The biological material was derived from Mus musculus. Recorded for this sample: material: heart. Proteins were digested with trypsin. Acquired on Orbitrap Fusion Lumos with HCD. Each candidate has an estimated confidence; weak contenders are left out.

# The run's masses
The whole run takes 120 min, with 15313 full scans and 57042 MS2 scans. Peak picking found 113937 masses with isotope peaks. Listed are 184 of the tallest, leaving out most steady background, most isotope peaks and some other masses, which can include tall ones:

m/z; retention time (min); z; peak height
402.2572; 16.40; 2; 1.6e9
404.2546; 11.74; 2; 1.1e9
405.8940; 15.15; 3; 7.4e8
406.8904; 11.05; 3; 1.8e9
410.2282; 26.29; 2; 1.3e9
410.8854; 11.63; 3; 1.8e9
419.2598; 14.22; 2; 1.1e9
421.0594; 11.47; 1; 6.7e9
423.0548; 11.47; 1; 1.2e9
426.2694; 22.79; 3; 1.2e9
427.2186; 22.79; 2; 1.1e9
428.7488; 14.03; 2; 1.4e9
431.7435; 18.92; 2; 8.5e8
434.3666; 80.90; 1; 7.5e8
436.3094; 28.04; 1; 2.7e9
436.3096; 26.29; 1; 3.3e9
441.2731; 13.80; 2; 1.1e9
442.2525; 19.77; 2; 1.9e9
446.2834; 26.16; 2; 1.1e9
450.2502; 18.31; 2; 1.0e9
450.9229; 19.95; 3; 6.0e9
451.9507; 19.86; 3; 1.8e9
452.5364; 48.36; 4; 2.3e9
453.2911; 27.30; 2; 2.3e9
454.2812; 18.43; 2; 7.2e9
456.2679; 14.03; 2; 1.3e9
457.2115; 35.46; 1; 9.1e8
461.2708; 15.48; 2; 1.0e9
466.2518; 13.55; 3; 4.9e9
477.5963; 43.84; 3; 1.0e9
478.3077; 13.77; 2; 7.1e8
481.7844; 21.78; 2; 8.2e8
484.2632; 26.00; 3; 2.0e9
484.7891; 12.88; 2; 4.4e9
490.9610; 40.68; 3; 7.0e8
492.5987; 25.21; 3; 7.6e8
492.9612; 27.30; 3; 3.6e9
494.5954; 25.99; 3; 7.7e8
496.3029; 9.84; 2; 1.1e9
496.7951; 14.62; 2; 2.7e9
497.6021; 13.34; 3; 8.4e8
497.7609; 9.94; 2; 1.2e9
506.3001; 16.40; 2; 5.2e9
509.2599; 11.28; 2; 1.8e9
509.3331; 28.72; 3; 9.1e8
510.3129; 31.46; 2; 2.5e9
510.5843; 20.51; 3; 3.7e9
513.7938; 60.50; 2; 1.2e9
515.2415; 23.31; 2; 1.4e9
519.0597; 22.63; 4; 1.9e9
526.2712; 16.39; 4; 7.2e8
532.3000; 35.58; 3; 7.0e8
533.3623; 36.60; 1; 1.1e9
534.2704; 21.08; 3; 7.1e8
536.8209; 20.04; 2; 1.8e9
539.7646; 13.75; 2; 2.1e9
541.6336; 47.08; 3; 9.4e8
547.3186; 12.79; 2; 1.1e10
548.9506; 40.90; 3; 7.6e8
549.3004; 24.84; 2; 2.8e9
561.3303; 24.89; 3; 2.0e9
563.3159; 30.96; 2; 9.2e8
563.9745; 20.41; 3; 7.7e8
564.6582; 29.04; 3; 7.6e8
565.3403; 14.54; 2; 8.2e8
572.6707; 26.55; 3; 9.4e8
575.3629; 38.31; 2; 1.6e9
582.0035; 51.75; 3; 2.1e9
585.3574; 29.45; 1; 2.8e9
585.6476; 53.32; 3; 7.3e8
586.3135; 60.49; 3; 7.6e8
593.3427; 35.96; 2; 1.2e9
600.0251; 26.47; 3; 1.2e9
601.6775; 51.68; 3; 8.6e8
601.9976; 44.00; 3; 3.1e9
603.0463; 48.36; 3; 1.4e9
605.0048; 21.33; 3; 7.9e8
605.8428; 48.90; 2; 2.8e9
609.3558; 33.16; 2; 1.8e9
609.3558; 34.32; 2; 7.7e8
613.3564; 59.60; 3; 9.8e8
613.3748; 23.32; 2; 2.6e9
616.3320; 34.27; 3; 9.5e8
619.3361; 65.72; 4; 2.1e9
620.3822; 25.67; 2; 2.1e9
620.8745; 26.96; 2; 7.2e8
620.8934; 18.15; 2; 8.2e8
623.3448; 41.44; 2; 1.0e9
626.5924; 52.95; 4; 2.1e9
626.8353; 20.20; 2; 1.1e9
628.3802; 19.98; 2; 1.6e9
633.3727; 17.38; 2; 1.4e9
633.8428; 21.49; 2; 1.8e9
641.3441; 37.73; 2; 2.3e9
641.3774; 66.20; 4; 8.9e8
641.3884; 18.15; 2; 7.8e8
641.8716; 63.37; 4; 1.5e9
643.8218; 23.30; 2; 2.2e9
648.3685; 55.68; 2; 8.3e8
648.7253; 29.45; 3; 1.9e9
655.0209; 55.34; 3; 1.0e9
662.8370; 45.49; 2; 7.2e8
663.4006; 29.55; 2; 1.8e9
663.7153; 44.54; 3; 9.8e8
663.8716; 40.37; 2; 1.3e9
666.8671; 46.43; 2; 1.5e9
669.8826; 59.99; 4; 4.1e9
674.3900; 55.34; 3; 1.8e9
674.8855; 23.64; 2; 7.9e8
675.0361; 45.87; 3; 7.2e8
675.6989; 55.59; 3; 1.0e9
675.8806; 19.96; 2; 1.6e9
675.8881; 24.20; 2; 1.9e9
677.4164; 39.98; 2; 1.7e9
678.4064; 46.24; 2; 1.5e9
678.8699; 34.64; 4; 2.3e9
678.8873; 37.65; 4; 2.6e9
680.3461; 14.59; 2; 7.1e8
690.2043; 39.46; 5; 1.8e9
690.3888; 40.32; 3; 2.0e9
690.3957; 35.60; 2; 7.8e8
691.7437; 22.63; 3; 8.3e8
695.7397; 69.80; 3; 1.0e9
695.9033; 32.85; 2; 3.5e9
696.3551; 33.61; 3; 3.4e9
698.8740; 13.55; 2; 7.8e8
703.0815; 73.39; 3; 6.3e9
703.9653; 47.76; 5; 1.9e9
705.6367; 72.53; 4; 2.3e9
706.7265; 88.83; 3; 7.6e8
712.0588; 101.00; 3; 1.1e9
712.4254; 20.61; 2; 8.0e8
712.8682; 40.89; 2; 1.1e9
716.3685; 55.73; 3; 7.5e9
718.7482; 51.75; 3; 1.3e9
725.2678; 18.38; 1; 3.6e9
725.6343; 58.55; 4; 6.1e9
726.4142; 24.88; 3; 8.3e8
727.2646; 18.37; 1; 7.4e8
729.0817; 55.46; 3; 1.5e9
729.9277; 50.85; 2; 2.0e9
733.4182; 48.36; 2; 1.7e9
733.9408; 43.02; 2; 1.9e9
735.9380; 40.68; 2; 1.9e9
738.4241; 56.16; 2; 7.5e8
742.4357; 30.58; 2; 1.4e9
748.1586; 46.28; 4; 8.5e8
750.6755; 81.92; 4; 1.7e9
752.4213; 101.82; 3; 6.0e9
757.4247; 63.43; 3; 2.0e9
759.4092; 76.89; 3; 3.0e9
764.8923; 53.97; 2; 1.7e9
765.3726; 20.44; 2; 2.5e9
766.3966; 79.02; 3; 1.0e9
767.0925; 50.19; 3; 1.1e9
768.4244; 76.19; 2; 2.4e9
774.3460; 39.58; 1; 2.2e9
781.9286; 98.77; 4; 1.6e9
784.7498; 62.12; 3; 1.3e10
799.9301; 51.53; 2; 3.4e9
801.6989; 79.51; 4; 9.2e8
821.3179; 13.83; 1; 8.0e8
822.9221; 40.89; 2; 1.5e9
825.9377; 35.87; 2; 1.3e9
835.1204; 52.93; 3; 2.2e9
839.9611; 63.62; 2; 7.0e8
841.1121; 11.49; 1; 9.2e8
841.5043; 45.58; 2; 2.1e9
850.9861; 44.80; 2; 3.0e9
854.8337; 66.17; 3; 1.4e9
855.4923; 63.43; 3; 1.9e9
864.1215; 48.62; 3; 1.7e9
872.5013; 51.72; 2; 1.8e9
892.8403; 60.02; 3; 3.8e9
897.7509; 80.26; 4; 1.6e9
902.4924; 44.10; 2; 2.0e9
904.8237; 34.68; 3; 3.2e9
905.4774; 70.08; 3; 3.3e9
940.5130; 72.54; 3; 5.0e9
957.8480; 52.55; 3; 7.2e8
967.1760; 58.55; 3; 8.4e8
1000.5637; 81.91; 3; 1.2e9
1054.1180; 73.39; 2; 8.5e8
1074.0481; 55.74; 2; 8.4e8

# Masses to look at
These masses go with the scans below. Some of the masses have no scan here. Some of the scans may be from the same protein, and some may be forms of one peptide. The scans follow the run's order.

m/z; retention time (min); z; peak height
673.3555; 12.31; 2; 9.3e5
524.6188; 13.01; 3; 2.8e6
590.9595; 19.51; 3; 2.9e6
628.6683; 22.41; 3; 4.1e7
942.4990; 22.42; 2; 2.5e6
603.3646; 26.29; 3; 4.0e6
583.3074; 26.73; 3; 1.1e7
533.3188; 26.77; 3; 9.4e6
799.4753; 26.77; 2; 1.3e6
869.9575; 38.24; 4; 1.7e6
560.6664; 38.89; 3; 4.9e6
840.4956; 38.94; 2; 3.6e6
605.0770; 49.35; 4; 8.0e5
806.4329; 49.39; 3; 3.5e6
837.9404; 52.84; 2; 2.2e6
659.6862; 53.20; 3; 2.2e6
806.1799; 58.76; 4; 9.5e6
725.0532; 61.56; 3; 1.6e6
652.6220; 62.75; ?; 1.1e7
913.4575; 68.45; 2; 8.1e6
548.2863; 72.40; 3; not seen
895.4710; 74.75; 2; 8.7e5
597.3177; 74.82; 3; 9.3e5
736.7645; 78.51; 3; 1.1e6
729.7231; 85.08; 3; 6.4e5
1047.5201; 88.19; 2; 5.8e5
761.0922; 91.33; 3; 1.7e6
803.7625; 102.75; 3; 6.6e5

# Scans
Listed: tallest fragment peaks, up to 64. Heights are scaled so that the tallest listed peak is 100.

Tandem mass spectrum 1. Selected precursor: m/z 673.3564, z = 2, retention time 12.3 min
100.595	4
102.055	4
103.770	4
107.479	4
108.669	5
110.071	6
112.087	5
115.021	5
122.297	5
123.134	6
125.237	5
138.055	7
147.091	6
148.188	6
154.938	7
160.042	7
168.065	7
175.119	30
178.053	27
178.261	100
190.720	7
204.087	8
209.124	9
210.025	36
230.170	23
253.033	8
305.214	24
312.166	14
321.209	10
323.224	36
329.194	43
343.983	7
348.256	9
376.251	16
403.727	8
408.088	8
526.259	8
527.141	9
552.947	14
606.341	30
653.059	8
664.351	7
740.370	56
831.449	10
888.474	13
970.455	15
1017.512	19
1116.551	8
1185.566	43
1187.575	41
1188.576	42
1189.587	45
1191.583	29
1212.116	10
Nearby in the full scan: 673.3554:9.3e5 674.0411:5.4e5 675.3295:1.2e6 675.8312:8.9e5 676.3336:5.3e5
Assignment: (tmtpro)-ATEPQGEPGR, 99%
Protein: Rab11 family-interacting protein 5 (Rab11fip5, Q6ZQ33)
Peak assignments: y1 175.12, y3 329.19, y7 740.37, y9 970.46, b1 376.25, b3 606.34, b5 831.45, b6 888.47, b7 1017.51, y3-NH3 312.17, a1 348.26, prec-H2O++ 664.35, imm E 102.06, imm R-NH3 112.09, cleaved tag 305.21

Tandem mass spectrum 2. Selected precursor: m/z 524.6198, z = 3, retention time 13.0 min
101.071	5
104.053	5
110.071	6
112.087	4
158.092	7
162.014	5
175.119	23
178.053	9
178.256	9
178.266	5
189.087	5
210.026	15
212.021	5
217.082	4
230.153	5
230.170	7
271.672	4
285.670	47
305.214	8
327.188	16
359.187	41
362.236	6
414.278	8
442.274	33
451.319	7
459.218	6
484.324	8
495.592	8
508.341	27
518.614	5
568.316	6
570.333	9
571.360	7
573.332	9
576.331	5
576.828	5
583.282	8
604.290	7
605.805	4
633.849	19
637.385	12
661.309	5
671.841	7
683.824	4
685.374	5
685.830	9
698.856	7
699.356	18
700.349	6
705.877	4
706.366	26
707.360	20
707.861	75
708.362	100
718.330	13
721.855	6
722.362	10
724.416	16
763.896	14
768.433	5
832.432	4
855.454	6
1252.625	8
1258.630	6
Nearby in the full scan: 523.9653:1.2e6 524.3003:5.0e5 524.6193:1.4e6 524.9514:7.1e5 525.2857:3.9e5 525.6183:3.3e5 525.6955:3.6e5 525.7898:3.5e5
Assignment: (tmtpro)-GPGGPR(me2)GGPSGGMR, 85%
Protein: Ras GTPase-activating protein-binding protein 1 (G3bp1, P97855)
Peak assignments: y1 175.12, y6 604.29, y7 661.31, y8 718.33, y13++ 605.81, b1 362.24, b4 573.33, b10++ 576.83, b12++ 633.85, y1-NH3 158.09, b10-NH3++ 568.32, prec-H2O+++ 518.61, imm M 104.05, imm R-NH3 112.09, cleaved tag 305.21

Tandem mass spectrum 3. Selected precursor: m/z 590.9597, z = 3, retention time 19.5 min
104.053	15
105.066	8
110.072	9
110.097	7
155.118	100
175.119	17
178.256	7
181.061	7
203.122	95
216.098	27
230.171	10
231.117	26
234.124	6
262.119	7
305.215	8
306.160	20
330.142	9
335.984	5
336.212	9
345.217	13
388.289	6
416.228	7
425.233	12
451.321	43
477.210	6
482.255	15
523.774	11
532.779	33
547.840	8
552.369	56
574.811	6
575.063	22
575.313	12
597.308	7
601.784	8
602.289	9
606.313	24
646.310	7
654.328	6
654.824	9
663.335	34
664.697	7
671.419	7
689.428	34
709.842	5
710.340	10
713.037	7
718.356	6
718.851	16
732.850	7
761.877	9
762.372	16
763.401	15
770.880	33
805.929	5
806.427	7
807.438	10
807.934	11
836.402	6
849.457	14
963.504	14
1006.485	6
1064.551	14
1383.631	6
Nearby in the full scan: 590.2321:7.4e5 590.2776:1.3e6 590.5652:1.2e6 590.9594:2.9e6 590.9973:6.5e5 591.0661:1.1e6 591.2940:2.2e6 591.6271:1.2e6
Assignment: VMSQNFTNC(cam)HTK(tmtpro), 99%
Protein: Ras GTPase-activating protein-binding protein 1 (G3bp1, P97855)
Peak assignments: y1 451.32, y2 552.37, y3 689.43, y3++ 345.22, y4 849.46, y4++ 425.23, y5 963.50, y5++ 482.26, y6 1064.55, y6++ 532.78, y7++ 606.31, y8++ 663.34, y10++ 770.88, y11++ 836.40, b2 231.12, y3-H2O 671.42, y3-H2O++ 336.21, y4-H2O++ 416.23, y6-H2O++ 523.77, y7-H2O++ 597.31, y8-H2O++ 654.33, y8-NH3++ 654.82, y9-H2O++ 718.36, y9-NH3++ 718.85, y10-H2O++ 761.88, y10-NH3++ 762.37, a2 203.12, int. SQ 216.10, int. NF-CO 234.12, int. NF 262.12, int. SQN 330.14, int. SQNF 477.21, imm M 104.05, imm H 110.07, cleaved tag 305.22

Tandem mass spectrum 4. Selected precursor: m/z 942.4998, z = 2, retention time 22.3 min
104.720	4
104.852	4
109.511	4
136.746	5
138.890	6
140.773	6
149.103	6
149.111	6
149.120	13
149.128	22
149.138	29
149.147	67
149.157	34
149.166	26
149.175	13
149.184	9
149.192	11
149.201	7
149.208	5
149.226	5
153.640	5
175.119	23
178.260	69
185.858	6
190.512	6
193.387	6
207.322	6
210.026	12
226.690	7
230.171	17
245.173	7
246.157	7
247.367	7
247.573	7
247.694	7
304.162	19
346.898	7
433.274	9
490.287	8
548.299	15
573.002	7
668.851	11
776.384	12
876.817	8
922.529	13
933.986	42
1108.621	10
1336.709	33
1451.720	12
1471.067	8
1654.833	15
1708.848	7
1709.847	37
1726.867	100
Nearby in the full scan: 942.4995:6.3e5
Assignment: (tmtpro)-QDNNWGK(tmtpro)EER, 99%
Protein: Galectin-3 (Lgals3, P16110)
Peak assignments: y1 175.12, y2 304.16, y5 922.53, y8++ 668.85, y9 1451.72, b1 433.27, b2 548.30, b4 776.38, prec-NH3++ 933.99

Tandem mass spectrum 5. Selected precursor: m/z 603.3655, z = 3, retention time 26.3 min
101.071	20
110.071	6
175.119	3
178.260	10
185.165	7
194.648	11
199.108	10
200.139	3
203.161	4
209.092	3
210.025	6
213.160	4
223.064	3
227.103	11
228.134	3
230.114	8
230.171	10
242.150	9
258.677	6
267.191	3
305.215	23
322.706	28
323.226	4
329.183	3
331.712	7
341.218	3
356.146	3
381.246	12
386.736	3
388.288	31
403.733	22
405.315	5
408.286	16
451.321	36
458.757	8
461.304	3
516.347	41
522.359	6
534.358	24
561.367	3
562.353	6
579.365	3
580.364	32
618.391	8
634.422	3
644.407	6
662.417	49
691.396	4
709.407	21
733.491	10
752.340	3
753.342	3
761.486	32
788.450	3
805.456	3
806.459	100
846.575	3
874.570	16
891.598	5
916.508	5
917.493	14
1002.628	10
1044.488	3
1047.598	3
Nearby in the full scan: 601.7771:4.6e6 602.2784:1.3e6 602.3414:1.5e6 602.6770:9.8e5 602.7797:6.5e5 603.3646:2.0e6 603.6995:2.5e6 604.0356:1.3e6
Assignment: K(tmtpro)TQVLQPEEK(tmtpro), 95%
Protein: Mitochondrial inner membrane m-AAA protease component AFG3L2 (Afg3l2, Q8JZQ2)
Peak assignments: y1 451.32, y2 580.36, y3 709.41, y4 806.46, y4++ 403.73, y6 1047.60, b2 534.36, b3 662.42, b3++ 331.71, b4 761.49, b4++ 381.25, b5 874.57, b6 1002.63, y2-H2O 562.35, y3-H2O 691.40, y4-H2O 788.45, y5-H2O 916.51, y5-NH3 917.49, y5-H2O++ 458.76, b2-H2O 516.35, b2-H2O++ 258.68, b3-H2O 644.41, b3-H2O++ 322.71, a1 405.32, a3 634.42, a4 733.49, a5 846.58, int. VL-CO 185.17, int. PE-CO 199.11, int. QV-CO 200.14, int. PE-H2O 209.09, int. VL 213.16, int. PE 227.10, int. QV 228.13, int. TQ 230.11, int. LQ 242.15, int. TQV 329.18, int. QVL 341.22, int. PEE 356.15, imm Q 101.07, cleaved tag 305.22

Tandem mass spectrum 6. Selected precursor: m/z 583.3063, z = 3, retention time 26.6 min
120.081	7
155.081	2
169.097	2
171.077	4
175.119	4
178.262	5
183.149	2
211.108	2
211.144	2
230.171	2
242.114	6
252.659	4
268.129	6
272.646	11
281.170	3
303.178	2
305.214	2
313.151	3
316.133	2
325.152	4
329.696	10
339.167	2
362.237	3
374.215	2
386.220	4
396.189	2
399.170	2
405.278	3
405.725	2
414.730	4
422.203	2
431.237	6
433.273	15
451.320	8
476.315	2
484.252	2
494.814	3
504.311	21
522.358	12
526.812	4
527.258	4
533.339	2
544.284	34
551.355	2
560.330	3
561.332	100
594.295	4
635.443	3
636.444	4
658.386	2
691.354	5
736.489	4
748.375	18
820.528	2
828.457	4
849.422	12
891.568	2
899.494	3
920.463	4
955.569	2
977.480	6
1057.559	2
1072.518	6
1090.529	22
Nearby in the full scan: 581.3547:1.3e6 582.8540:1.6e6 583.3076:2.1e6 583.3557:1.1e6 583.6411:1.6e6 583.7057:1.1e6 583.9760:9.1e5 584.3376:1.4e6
Assignment: (tmtpro)-GAAGPP(ox)GATGFP(ox)GAAGR, 90%
Protein: Collagen alpha-1(I) chain (Col1a1, P11087)
Peak assignments: y1 175.12, y3 303.18, y4 374.22, y5 431.24, y6 544.28, y6++ 272.65, y7 691.35, y8 748.38, y9 849.42, y10 920.46, y11 977.48, y12 1090.53, y13++ 594.30, b1 362.24, b2 433.27, b3 504.31, b4 561.33, b5 658.39, b7 828.46, b8 899.49, b10 1057.56, y6-NH3 527.26, y12-H2O 1072.52, a2 405.28, a3 476.32, a4 533.34, int. GP 155.08, int. P(ox)G 171.08, int. PP(ox) 211.11, int. P(ox)GA 242.11, int. GPP(ox) 268.13, int. P(ox)GAA 313.15, int. GPP(ox)G 325.15, int. AGPP(ox) 339.17, imm F 120.08, cleaved tag 305.21

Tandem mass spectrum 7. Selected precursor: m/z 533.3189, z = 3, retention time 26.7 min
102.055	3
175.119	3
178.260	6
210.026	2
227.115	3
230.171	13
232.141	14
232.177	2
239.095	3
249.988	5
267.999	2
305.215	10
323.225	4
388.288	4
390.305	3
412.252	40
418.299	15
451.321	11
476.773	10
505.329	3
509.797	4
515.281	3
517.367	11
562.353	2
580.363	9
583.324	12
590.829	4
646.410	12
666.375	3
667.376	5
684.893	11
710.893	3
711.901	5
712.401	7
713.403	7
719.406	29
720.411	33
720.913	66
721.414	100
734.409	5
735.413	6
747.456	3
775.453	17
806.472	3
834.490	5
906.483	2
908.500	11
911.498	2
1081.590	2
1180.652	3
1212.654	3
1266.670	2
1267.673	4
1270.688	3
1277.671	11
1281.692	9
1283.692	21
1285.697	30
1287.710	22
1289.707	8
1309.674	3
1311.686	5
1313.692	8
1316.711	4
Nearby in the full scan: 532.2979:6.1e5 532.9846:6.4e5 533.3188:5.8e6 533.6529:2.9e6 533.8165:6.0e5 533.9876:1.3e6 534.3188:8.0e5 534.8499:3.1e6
Assignment: (tmtpro)-LVEESREK(tmtpro), 99%
Protein: Ras suppressor protein 1 (Rsu1, Q01730)
Peak assignments: y1 451.32, y2 580.36, y4++ 412.25, y5++ 476.77, y6 1081.59, y7 1180.65, y7++ 590.83, b1 418.30, b2 517.37, b3 646.41, b4 775.45, b6++ 509.80, y2-H2O 562.35, y4-NH3 806.47, a1 390.31, a4 747.46, imm E 102.06, cleaved tag 305.22

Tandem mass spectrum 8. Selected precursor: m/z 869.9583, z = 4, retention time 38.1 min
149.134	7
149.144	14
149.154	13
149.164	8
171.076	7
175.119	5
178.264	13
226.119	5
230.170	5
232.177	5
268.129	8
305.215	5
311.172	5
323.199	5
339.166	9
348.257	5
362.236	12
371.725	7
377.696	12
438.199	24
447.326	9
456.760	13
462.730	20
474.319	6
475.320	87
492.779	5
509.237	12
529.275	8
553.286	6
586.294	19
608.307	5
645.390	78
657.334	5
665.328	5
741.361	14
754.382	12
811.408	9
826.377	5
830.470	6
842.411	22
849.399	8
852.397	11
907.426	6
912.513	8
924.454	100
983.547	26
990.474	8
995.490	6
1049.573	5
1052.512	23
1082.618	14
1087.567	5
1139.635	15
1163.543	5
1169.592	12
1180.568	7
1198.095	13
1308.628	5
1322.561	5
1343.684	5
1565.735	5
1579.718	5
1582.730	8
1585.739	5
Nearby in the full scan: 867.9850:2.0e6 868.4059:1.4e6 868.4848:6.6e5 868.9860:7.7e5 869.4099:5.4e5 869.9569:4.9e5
Assignment: (tmtpro)-GLP(ox)GPP(ox)GAVGPAGK(tmtpro)DGEAGAQGAP(ox)GPAGPAGER, 70%
Protein: Collagen alpha-1(I) chain (Col1a1, P11087), if the peptide is right
Peak assignments: y1 175.12, y5 529.28, y6 586.29, y7 657.33, y8 754.38, y8++ 377.70, y9 811.41, y10 924.45, y10++ 462.73, y11 995.49, y12 1052.51, y13 1180.57, y15 1308.63, y18 1565.74, y23++ 1169.59, y24++ 1198.10, b1 362.24, b2 475.32, b4 645.39, b7 912.51, b8 983.55, b9 1082.62, b10 1139.64, b17++ 1049.57, y10-NH3 907.43, y13-NH3 1163.54, a2 447.33, int. P(ox)G 171.08, int. GPA 226.12, int. P(ox)GP 268.13, int. PP(ox)GA 339.17, int. P(ox)GPP(ox)G 438.20, int. P(ox)GPP(ox)GA 509.24, int. PAGK(tmtpro)DG 830.47, cleaved tag 305.22

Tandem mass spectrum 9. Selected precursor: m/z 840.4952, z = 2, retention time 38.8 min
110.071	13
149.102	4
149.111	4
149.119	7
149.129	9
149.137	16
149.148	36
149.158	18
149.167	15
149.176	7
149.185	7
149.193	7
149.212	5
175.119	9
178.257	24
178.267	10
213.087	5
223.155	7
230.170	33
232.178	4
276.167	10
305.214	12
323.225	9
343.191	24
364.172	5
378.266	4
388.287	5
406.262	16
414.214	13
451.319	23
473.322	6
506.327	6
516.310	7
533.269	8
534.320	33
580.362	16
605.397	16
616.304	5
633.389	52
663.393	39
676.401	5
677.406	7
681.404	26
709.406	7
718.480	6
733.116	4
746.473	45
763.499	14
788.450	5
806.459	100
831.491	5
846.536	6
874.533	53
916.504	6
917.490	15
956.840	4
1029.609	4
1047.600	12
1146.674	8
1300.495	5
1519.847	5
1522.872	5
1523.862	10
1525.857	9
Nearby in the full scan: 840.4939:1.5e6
Relative to scan 5, this peptide measures about 128.10 Da lighter. Shared peaks include scan 5's y1, y2, y3, y4 and y6. Moved by the same mass: scan 5's b2 to 406.26 (b1 here), b3 to 534.32 (b2 here), b4 to 633.39 (b3 here), b5 to 746.47 (b4 here), b6 to 874.53 (b5 here).
Assignment: (tmtpro)-TQVLQPEEK(tmtpro), 99%
Protein: Mitochondrial inner membrane m-AAA protease component AFG3L2 (Afg3l2, Q8JZQ2)
Peak assignments: y1 451.32, y2 580.36, y3 709.41, y4 806.46, y6 1047.60, y7 1146.67, b1 406.26, b2 534.32, b3 633.39, b4 746.47, b5 874.53, y4-H2O 788.45, y5-H2O 916.50, y5-NH3 917.49, b2-H2O 516.31, a1 378.27, a2 506.33, a3 605.40, a4 718.48, a5 846.54, prec-H2O++ 831.49, cleaved tag 305.21

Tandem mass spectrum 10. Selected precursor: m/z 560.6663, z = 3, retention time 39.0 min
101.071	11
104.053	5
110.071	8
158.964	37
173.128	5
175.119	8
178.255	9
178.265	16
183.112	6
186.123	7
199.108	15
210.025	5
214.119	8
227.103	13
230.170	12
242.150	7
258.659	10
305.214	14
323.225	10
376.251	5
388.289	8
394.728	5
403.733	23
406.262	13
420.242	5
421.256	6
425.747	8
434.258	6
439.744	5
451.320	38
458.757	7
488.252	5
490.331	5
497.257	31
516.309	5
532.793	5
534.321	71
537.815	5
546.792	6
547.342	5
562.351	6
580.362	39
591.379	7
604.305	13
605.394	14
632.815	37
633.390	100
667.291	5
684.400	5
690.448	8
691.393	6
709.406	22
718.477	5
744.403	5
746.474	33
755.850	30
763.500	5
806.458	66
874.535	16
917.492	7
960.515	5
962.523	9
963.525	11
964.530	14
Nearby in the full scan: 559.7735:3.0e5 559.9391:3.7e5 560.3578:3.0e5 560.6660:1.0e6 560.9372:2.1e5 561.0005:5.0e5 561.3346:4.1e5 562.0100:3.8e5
Same neutral mass as scan 9, at another charge and at about the same time. Shared peaks include scan 9's b2, b3, b4, b5, y1, y2, y3 and y4.
Assignment: (tmtpro)-TQVLQPEEK(tmtpro), 99%
Protein: Mitochondrial inner membrane m-AAA protease component AFG3L2 (Afg3l2, Q8JZQ2)
Peak assignments: y1 451.32, y2 580.36, y3 709.41, y4 806.46, y4++ 403.73, b1 406.26, b2 534.32, b3 633.39, b4 746.47, b5 874.54, y2-H2O 562.35, y3-H2O 691.39, y4-H2O++ 394.73, y5-NH3 917.49, y5-H2O++ 458.76, b2-H2O 516.31, a3 605.39, a4 718.48, int. PE-CO 199.11, int. PE 227.10, int. LQ 242.15, imm Q 101.07, cleaved tag 305.21

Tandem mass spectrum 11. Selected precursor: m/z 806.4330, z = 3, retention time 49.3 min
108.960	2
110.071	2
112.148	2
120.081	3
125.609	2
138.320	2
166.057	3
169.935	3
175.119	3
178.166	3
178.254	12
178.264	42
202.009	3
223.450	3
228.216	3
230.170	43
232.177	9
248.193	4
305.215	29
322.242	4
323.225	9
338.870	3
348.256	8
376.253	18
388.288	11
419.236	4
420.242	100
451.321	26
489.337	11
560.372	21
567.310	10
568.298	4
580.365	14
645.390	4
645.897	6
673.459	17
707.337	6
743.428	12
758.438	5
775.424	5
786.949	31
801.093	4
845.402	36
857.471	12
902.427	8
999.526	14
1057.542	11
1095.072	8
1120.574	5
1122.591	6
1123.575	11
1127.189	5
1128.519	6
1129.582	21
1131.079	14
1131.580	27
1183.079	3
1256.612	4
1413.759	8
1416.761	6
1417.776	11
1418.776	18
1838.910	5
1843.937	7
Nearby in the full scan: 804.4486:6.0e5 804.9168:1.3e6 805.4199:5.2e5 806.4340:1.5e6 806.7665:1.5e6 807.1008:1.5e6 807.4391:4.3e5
Assignment: (tmtpro)-N(deam)FYDGPEK(tmtpro)NYEK(tmtpro), 99%
Protein: NADH dehydrogenase [ubiquinone] 1 beta subcomplex subunit 5, mitochondrial (Ndufb5, Q9CQH3)
Peak assignments: y1 451.32, y2 580.37, y3 743.43, y4 857.47, y5++ 645.39, y7++ 758.44, y8++ 786.95, y11++ 999.53, b1 420.24, b2 567.31, b4 845.40, b5 902.43, b7 1128.52, imm F 120.08, cleaved tag 305.22, y5++ iso1 645.90

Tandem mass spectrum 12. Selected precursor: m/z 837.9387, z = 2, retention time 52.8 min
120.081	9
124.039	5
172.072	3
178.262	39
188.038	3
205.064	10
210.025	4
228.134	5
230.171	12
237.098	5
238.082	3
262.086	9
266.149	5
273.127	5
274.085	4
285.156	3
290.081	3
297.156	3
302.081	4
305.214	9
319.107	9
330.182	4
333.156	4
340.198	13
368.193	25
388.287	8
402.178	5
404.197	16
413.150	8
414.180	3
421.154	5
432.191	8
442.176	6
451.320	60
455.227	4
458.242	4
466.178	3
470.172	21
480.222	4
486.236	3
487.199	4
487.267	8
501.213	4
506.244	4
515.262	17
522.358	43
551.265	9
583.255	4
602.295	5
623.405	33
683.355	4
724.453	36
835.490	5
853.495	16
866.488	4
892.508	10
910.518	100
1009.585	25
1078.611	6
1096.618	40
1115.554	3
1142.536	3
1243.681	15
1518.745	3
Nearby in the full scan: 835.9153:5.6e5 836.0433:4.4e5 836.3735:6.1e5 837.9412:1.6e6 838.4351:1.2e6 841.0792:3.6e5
Assignment: GM(ox)GGLFSVGETTAK(tmtpro), 99%
Protein: Mitochondrial inner membrane m-AAA protease component AFG3L2 (Afg3l2, Q8JZQ2)
Peak assignments: y1 451.32, y2 522.36, y3 623.41, y4 724.45, y5 853.50, y6 910.52, y7 1009.59, y8 1096.62, y9 1243.68, b2 205.06, b3 262.09, b4 319.11, b5 432.19, y5-H2O 835.49, y6-H2O 892.51, y8-H2O 1078.61, b5-CH4SO 368.19, b5-H2O 414.18, b6-CH4SO 515.26, b7-CH4SO 602.30, a5 404.20, int. GGL 228.13, imm F 120.08, cleaved tag 305.21

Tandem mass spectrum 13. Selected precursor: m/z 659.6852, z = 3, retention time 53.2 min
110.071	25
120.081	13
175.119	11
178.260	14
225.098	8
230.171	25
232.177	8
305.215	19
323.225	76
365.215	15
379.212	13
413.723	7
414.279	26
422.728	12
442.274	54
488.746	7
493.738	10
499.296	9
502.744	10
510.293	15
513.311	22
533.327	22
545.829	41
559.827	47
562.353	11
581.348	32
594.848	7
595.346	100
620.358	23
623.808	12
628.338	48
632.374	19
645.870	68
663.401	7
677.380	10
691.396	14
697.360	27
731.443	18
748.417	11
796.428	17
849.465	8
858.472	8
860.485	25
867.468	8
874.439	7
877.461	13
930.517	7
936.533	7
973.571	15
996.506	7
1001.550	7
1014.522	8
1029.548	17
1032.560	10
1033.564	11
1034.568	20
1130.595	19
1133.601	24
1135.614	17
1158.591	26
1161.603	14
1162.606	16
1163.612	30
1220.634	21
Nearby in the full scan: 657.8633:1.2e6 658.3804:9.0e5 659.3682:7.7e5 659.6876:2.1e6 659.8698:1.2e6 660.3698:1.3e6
Assignment: (tmtpro)-LDSHSC(cam)LEVTAATLR, 99%
Protein: Aminopeptidase B (Rnpep, Q8VCT3)
Peak assignments: y1 175.12, y6 632.37, y7 731.44, y8 860.49, y9 973.57, y10 1133.60, y11 1220.63, b2 533.33, b3 620.36, b4++ 379.21, b5++ 422.73, b6++ 502.74, b8++ 623.81, y4-H2O 442.27, y5-H2O 513.31, b5-H2O++ 413.72, b6-H2O++ 493.74, imm H 110.07, cleaved tag 305.22

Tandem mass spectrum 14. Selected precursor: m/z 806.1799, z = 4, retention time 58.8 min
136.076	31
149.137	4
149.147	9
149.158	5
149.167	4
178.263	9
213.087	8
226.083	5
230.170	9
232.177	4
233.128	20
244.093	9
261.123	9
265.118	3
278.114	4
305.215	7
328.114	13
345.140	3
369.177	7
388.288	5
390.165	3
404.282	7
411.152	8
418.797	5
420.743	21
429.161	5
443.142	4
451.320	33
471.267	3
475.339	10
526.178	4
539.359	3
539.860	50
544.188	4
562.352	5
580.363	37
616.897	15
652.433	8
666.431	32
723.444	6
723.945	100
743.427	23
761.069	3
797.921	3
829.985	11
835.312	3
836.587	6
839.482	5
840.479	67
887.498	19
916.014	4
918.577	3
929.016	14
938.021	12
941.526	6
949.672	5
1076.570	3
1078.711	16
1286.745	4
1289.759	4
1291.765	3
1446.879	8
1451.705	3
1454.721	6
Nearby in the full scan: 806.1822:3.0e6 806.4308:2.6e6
Assignment: (tmtpro)-VK(tmtpro)IEPGVDPDDTYNETPYEK(tmtpro), 99%
Protein: Aminopeptidase B (Rnpep, Q8VCT3)
Peak assignments: y1 451.32, y2 580.36, y3 743.43, y4 840.48, y4++ 420.74, y5 941.53, y5++ 471.27, b1 404.28, b2 836.59, b2++ 418.80, b3 949.67, b3++ 475.34, b4 1078.71, b4++ 539.86, b6++ 616.90, b7++ 666.43, b8 1446.88, b8++ 723.95, b10++ 829.99, b11++ 887.50, b12++ 938.02, b14++ 1076.57, y2-H2O 562.35, b12-H2O++ 929.02, int. DP 213.09, int. NE-H2O 226.08, int. PY-CO 233.13, int. NE 244.09, int. PY 261.12, int. TY 265.12, int. YN 278.11, int. DPD 328.11, int. NET 345.14, int. PGVD 369.18, int. PYE 390.17, int. PDDT 429.16, int. DPDD 443.14, imm Y 136.08, cleaved tag 305.22

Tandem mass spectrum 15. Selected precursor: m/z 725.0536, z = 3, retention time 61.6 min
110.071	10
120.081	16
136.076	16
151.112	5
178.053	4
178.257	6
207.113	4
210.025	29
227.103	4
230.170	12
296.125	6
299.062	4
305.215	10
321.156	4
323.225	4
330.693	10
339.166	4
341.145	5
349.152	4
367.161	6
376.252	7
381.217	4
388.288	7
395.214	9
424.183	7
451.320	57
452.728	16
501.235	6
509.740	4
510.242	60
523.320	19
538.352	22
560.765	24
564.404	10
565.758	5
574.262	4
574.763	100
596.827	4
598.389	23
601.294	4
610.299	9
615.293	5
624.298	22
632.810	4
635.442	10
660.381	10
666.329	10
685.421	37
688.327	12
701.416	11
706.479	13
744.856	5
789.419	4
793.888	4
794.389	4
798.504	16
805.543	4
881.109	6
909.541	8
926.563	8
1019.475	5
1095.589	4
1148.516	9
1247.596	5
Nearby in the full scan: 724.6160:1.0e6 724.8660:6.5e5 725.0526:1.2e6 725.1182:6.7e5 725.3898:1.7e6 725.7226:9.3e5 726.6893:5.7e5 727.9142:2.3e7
Assignment: (tmtpro)-AFHEDDEVQLSFK(tmtpro), 99%
Protein: Platelet-derived growth factor receptor beta (Pdgfrb, P05622)
Peak assignments: y1 451.32, y2 598.39, y3 685.42, y4 798.50, y5 926.56, b1 376.25, b2 523.32, b3 660.38, b3++ 330.69, b4 789.42, b4++ 395.21, b5++ 452.73, b6 1019.48, b6++ 510.24, b7 1148.52, b7++ 574.76, b8 1247.60, b8++ 624.30, b9++ 688.33, y5-NH3 909.54, b6-H2O++ 501.24, b7-H2O++ 565.76, b8-H2O++ 615.29, imm H 110.07, imm F 120.08, cleaved tag 305.22

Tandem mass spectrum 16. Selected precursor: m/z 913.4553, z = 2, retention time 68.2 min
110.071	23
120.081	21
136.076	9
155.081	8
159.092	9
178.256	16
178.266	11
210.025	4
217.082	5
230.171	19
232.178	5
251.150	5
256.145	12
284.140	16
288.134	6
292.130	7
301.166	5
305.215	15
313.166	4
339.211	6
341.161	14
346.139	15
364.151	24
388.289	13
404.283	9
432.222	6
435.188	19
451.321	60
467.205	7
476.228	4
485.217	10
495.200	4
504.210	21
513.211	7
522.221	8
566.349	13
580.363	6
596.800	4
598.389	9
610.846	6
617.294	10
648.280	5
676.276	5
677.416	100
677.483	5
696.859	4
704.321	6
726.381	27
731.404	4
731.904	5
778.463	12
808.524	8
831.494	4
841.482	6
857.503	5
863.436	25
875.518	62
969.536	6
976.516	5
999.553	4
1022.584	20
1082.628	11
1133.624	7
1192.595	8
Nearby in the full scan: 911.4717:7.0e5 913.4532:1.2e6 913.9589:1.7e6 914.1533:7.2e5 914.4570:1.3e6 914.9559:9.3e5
Assignment: GDGPWYQFPTPEK(tmtpro), 99%
Protein: NADH dehydrogenase [ubiquinone] 1 beta subcomplex subunit 5, mitochondrial (Ndufb5, Q9CQH3)
Peak assignments: y1 451.32, y2 580.36, y3 677.42, y4 778.46, y5 875.52, y6 1022.58, b5 513.21, b6 676.28, y5-H2O 857.50, y7-NH3 1133.62, b5-H2O 495.20, a5 485.22, a6 648.28, int. GPW 341.16, imm F 120.08, imm Y 136.08, imm W 159.09, cleaved tag 305.22

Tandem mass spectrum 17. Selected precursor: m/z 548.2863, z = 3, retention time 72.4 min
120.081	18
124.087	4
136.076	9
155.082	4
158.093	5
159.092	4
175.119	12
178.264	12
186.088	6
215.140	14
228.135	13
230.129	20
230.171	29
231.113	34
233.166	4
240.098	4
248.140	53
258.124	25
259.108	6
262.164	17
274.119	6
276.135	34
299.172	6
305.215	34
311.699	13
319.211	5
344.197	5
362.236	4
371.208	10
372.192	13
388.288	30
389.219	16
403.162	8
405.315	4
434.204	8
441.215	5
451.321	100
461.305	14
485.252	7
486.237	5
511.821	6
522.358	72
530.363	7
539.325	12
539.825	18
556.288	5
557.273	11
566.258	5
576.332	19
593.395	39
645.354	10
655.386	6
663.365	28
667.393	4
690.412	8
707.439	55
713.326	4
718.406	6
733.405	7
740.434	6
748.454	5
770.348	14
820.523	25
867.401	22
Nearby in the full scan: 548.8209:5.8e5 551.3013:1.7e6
Assignment: (tmtpro)-GVDSIPGFEFDR, 99%
Protein: Aminopeptidase B (Rnpep, Q8VCT3)
Peak assignments: y1 175.12, y4 566.26, y5 713.33, y6 770.35, y7 867.40, y7++ 434.20, b1 362.24, b2 461.31, b3 576.33, b4 663.37, y1-NH3 158.09, b4-H2O 645.35, imm F 120.08, cleaved tag 305.22

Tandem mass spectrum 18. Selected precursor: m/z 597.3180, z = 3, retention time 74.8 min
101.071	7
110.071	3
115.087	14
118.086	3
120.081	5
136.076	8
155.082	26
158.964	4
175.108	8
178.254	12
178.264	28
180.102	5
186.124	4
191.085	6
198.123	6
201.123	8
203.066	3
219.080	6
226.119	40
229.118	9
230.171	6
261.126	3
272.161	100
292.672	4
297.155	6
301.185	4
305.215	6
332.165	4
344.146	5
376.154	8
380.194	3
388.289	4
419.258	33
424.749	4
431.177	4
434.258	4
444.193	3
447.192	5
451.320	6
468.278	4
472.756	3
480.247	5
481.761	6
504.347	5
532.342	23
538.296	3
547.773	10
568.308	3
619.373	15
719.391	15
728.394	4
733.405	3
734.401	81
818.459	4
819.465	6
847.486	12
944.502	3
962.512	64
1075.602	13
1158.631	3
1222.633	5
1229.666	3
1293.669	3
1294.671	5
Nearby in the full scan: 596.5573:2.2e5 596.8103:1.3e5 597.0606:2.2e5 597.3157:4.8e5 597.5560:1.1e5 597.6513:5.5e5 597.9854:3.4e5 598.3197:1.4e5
Assignment: (tmtpro)-NLSDIDLM(ox)APQPGV, 99%
Protein: Mitochondrial import receptor subunit TOM6 homolog (Tomm6, Q9CQN3)
Peak assignments: y1 118.09, y2 175.11, y3 272.16, y6 568.31, b1 419.26, b2 532.34, b3 619.37, b4 734.40, b5 847.49, b6 962.51, b7 1075.60, b8 1222.63, b9 1293.67, y5-NH3 480.25, b6-H2O 944.50, b8-CH4SO 1158.63, b9-CH4SO 1229.67, a2 504.35, int. PG 155.08, int. M(ox)A-CO 191.09, int. PQ-CO 198.12, int. LS 201.12, int. SD 203.07, int. M(ox)A 219.08, int. PQ 226.12, int. DI 229.12, int. LM(ox) 261.13, int. APQ 297.16, int. LM(ox)A 332.17, int. DID 344.15, int. DLM(ox) 376.15, int. PQPG 380.19, int. SDID 431.18, int. M(ox)APQ 444.19, int. DLM(ox)A 447.19, imm Q 101.07, cleaved tag 305.22

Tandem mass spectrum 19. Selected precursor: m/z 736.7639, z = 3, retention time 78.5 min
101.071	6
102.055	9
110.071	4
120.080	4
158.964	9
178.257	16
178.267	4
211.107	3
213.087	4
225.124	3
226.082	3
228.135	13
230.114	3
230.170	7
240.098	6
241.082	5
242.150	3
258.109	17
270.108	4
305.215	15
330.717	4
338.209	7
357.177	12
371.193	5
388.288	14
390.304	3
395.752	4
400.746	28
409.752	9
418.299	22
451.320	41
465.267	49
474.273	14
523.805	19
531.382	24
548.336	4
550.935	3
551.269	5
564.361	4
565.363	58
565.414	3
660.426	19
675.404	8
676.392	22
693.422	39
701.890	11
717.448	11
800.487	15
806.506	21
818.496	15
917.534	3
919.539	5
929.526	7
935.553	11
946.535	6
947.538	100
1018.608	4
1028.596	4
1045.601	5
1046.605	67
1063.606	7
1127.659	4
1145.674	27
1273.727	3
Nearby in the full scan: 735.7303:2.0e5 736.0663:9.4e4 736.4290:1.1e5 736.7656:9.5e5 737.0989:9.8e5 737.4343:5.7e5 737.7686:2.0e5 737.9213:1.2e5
Assignment: (tmtpro)-IIEGTEVVQEIQNK(tmtpro), 99%
Protein: Phosphoinositide 3-kinase regulatory subunit 4 (Pik3r4, Q8VD65)
Peak assignments: y1 451.32, y2 565.36, y3 693.42, y4 806.51, y5 935.55, y6 1063.61, b1 418.30, b2 531.38, b3 660.43, b4 717.45, b5 818.50, b6 947.54, b7 1046.61, b8 1145.67, b9 1273.73, y2-NH3 548.34, y3-NH3 676.39, y5-H2O 917.53, y6-H2O 1045.60, b5-H2O 800.49, b6-H2O 929.53, b7-H2O 1028.60, b8-H2O 1127.66, a1 390.30, a6 919.54, a7 1018.61, int. VQ 228.14, int. QE-CO 230.11, int. QE-H2O 240.10, int. IQ 242.15, int. QE 258.11, int. VQE 357.18, int. QEI 371.19, imm Q 101.07, imm E 102.06, cleaved tag 305.22

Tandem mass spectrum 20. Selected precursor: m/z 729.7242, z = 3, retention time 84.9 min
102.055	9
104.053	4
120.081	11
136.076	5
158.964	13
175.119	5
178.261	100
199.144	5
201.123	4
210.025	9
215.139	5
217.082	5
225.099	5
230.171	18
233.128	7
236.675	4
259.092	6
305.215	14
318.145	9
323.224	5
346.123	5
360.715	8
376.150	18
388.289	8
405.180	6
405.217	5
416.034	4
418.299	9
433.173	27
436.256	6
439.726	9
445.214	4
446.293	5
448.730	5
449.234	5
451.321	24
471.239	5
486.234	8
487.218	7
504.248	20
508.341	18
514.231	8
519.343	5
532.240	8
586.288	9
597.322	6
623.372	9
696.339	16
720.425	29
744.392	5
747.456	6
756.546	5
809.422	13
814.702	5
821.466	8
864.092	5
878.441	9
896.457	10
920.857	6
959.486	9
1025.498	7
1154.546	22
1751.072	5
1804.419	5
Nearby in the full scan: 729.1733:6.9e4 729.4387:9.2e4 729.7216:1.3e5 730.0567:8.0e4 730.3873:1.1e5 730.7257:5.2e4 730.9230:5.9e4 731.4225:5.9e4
Assignment: (tmtpro)-MMELSEEVLTPDGK(tmtpro), 99%
Protein: Guanylate cyclase soluble subunit alpha-2 (Gucy1a2, F8VQK3)
Peak assignments: y1 451.32, y2 508.34, y3 623.37, y4 720.43, y4++ 360.72, y5 821.47, b1 436.26, b3 696.34, b4 809.42, b5 896.46, b6 1025.50, b7 1154.55, b5-H2O 878.44, int. SEE 346.12, imm E 102.06, imm M 104.05, cleaved tag 305.22

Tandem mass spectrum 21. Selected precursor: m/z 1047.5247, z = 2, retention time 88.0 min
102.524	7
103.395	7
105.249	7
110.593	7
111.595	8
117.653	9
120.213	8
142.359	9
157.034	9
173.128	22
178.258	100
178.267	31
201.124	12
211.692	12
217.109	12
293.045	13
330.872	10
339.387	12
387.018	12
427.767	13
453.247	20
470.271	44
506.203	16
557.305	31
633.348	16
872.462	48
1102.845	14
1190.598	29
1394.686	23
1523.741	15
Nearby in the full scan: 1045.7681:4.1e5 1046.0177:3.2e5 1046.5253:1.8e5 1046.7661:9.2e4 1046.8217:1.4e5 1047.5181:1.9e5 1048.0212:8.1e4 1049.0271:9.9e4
Assignment: unassigned

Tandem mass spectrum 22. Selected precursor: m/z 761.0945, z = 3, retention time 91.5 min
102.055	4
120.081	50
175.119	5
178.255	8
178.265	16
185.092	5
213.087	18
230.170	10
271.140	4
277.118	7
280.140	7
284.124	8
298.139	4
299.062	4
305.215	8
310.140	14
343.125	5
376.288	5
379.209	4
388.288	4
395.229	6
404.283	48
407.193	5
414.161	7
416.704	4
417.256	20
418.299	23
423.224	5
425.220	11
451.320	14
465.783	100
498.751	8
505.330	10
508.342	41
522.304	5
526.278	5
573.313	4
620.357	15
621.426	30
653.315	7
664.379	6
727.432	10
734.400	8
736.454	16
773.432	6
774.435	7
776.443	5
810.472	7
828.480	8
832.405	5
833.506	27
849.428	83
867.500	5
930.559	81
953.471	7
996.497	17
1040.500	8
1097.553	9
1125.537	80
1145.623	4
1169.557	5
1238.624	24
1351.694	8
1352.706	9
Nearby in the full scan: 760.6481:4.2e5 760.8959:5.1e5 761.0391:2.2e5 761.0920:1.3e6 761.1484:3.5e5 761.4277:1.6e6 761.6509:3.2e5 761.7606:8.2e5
Assignment: (tmtpro)-LSDNDFEILPPDIGK(tmtpro), 99%
Protein: Ras suppressor protein 1 (Rsu1, Q01730)
Peak assignments: y1 451.32, y2 508.34, y3 621.43, y4 736.45, y5 833.51, y5++ 417.26, y6 930.56, y6++ 465.78, y11++ 774.44, b1 418.30, b2 505.33, b3 620.36, b4 734.40, b5 849.43, b6 996.50, b7 1125.54, b8 1238.62, b5-NH3 832.41, int. PD-CO 185.09, int. PD 213.09, int. FE 277.12, int. PPD 310.14, int. LPPD 423.22, imm E 102.06, imm F 120.08, cleaved tag 305.22

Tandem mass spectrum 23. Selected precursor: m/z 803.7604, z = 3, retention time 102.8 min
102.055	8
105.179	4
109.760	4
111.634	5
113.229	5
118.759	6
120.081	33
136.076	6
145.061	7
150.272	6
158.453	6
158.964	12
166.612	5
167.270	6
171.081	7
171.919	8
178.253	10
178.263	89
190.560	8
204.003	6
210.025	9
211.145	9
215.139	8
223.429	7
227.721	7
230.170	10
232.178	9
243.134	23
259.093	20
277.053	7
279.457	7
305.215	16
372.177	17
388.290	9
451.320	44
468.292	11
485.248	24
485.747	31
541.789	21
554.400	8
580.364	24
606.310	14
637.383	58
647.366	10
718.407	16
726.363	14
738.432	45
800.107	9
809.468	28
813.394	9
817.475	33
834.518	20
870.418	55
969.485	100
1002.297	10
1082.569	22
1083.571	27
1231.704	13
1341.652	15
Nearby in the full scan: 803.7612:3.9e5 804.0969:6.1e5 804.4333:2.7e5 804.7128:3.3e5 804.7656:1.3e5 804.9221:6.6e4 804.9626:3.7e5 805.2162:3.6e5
Assignment: (tmtpro)-EEYSGVIEEFLATGEK(tmtpro), 99%
Protein: Aminopeptidase B (Rnpep, Q8VCT3)
Peak assignments: y1 451.32, y2 580.36, y3 637.38, y4 738.43, y5 809.47, b3 726.36, b4 813.39, b5 870.42, b6 969.49, b7 1082.57, int. SG 145.06, int. IE-CO 215.14, int. IE 243.13, int. EE 259.09, int. IEE 372.18, imm E 102.06, imm F 120.08, imm Y 136.08, cleaved tag 305.22, b7 iso1 1083.57
Probable second peptide in the scan: (tmtpro)-VEGGAVPLESSVLVTIEPAGTAPGVIPPVR, charge 4, m/z 804.71; its peaks: y4 468.29, b4 647.37, b5 718.41, b6 817.48, y8 834.52

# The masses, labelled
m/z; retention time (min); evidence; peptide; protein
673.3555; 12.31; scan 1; (tmtpro)-ATEPQGEPGR; Rab11fip5
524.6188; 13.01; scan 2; (tmtpro)-GPGGPR(me2)GGPSGGMR; G3bp1
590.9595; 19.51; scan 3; VMSQNFTNC(cam)HTK(tmtpro); G3bp1
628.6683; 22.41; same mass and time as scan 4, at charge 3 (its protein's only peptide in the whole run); (tmtpro)-QDNNWGK(tmtpro)EER; Lgals3 (rests on one peptide)
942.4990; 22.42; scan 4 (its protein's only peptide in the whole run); (tmtpro)-QDNNWGK(tmtpro)EER; Lgals3 (rests on one peptide)
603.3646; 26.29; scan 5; K(tmtpro)TQVLQPEEK(tmtpro); Afg3l2
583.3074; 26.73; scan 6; (tmtpro)-GAAGPP(ox)GATGFP(ox)GAAGR; Col1a1
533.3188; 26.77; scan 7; (tmtpro)-LVEESREK(tmtpro); Rsu1
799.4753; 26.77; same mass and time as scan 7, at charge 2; (tmtpro)-LVEESREK(tmtpro); Rsu1
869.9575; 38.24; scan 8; (tmtpro)-GLP(ox)GPP(ox)GAVGPAGK(tmtpro)DGEAGAQGAP(ox)GPAGPAGER (uncertain); Col1a1, if the peptide is right
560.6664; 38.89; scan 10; (tmtpro)-TQVLQPEEK(tmtpro); Afg3l2
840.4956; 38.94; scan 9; (tmtpro)-TQVLQPEEK(tmtpro); Afg3l2
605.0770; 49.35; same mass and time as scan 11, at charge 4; (tmtpro)-N(deam)FYDGPEK(tmtpro)NYEK(tmtpro); Ndufb5
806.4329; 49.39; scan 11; (tmtpro)-N(deam)FYDGPEK(tmtpro)NYEK(tmtpro); Ndufb5
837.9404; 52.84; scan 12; GM(ox)GGLFSVGETTAK(tmtpro); Afg3l2
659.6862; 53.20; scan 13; (tmtpro)-LDSHSC(cam)LEVTAATLR; Rnpep
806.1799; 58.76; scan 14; (tmtpro)-VK(tmtpro)IEPGVDPDDTYNETPYEK(tmtpro); Rnpep
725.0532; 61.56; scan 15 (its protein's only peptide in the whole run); (tmtpro)-AFHEDDEVQLSFK(tmtpro); Pdgfrb (rests on one peptide)
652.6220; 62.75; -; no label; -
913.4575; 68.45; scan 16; GDGPWYQFPTPEK(tmtpro); Ndufb5
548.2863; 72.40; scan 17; (tmtpro)-GVDSIPGFEFDR; Rnpep
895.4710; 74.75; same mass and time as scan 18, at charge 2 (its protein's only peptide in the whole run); (tmtpro)-NLSDIDLM(ox)APQPGV; Tomm6 (rests on one peptide)
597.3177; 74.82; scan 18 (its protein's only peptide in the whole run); (tmtpro)-NLSDIDLM(ox)APQPGV; Tomm6 (rests on one peptide)
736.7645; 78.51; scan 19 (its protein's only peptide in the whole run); (tmtpro)-IIEGTEVVQEIQNK(tmtpro); Pik3r4 (rests on one peptide)
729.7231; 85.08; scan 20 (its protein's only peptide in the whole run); (tmtpro)-MMELSEEVLTPDGK(tmtpro); Gucy1a2 (rests on one peptide)
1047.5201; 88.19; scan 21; no label; -
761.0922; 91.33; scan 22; (tmtpro)-LSDNDFEILPPDIGK(tmtpro); Rsu1
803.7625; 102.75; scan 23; (tmtpro)-EEYSGVIEEFLATGEK(tmtpro); Rnpep

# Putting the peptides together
- Scans 2 and 3: 2 peptides of Ras GTPase-activating protein-binding protein 1 (G3bp1, P97855). These scans cover residues 65-76 and 428-441 of its 465 residues.
- Scans 5, 9, 10 and 12: 3 peptides of Mitochondrial inner membrane m-AAA protease component AFG3L2 (Afg3l2, Q8JZQ2). These scans cover residues 283-296 and 558-567 of its 802 residues.
- Scans 7 and 22: 2 peptides of Ras suppressor protein 1 (Rsu1, Q01730). These scans cover residues 8-15 and 141-155 of its 277 residues.
- Scans 11 and 16: 2 peptides of NADH dehydrogenase [ubiquinone] 1 beta subcomplex subunit 5, mitochondrial (Ndufb5, Q9CQH3). These scans cover residues 124-135 and 164-176 of its 189 residues.
- Scans 13, 14, 17 and 23: 4 peptides of Aminopeptidase B (Rnpep, Q8VCT3). These scans cover residues 80-94, 261-276, 397-416 and 470-481 of its 650 residues.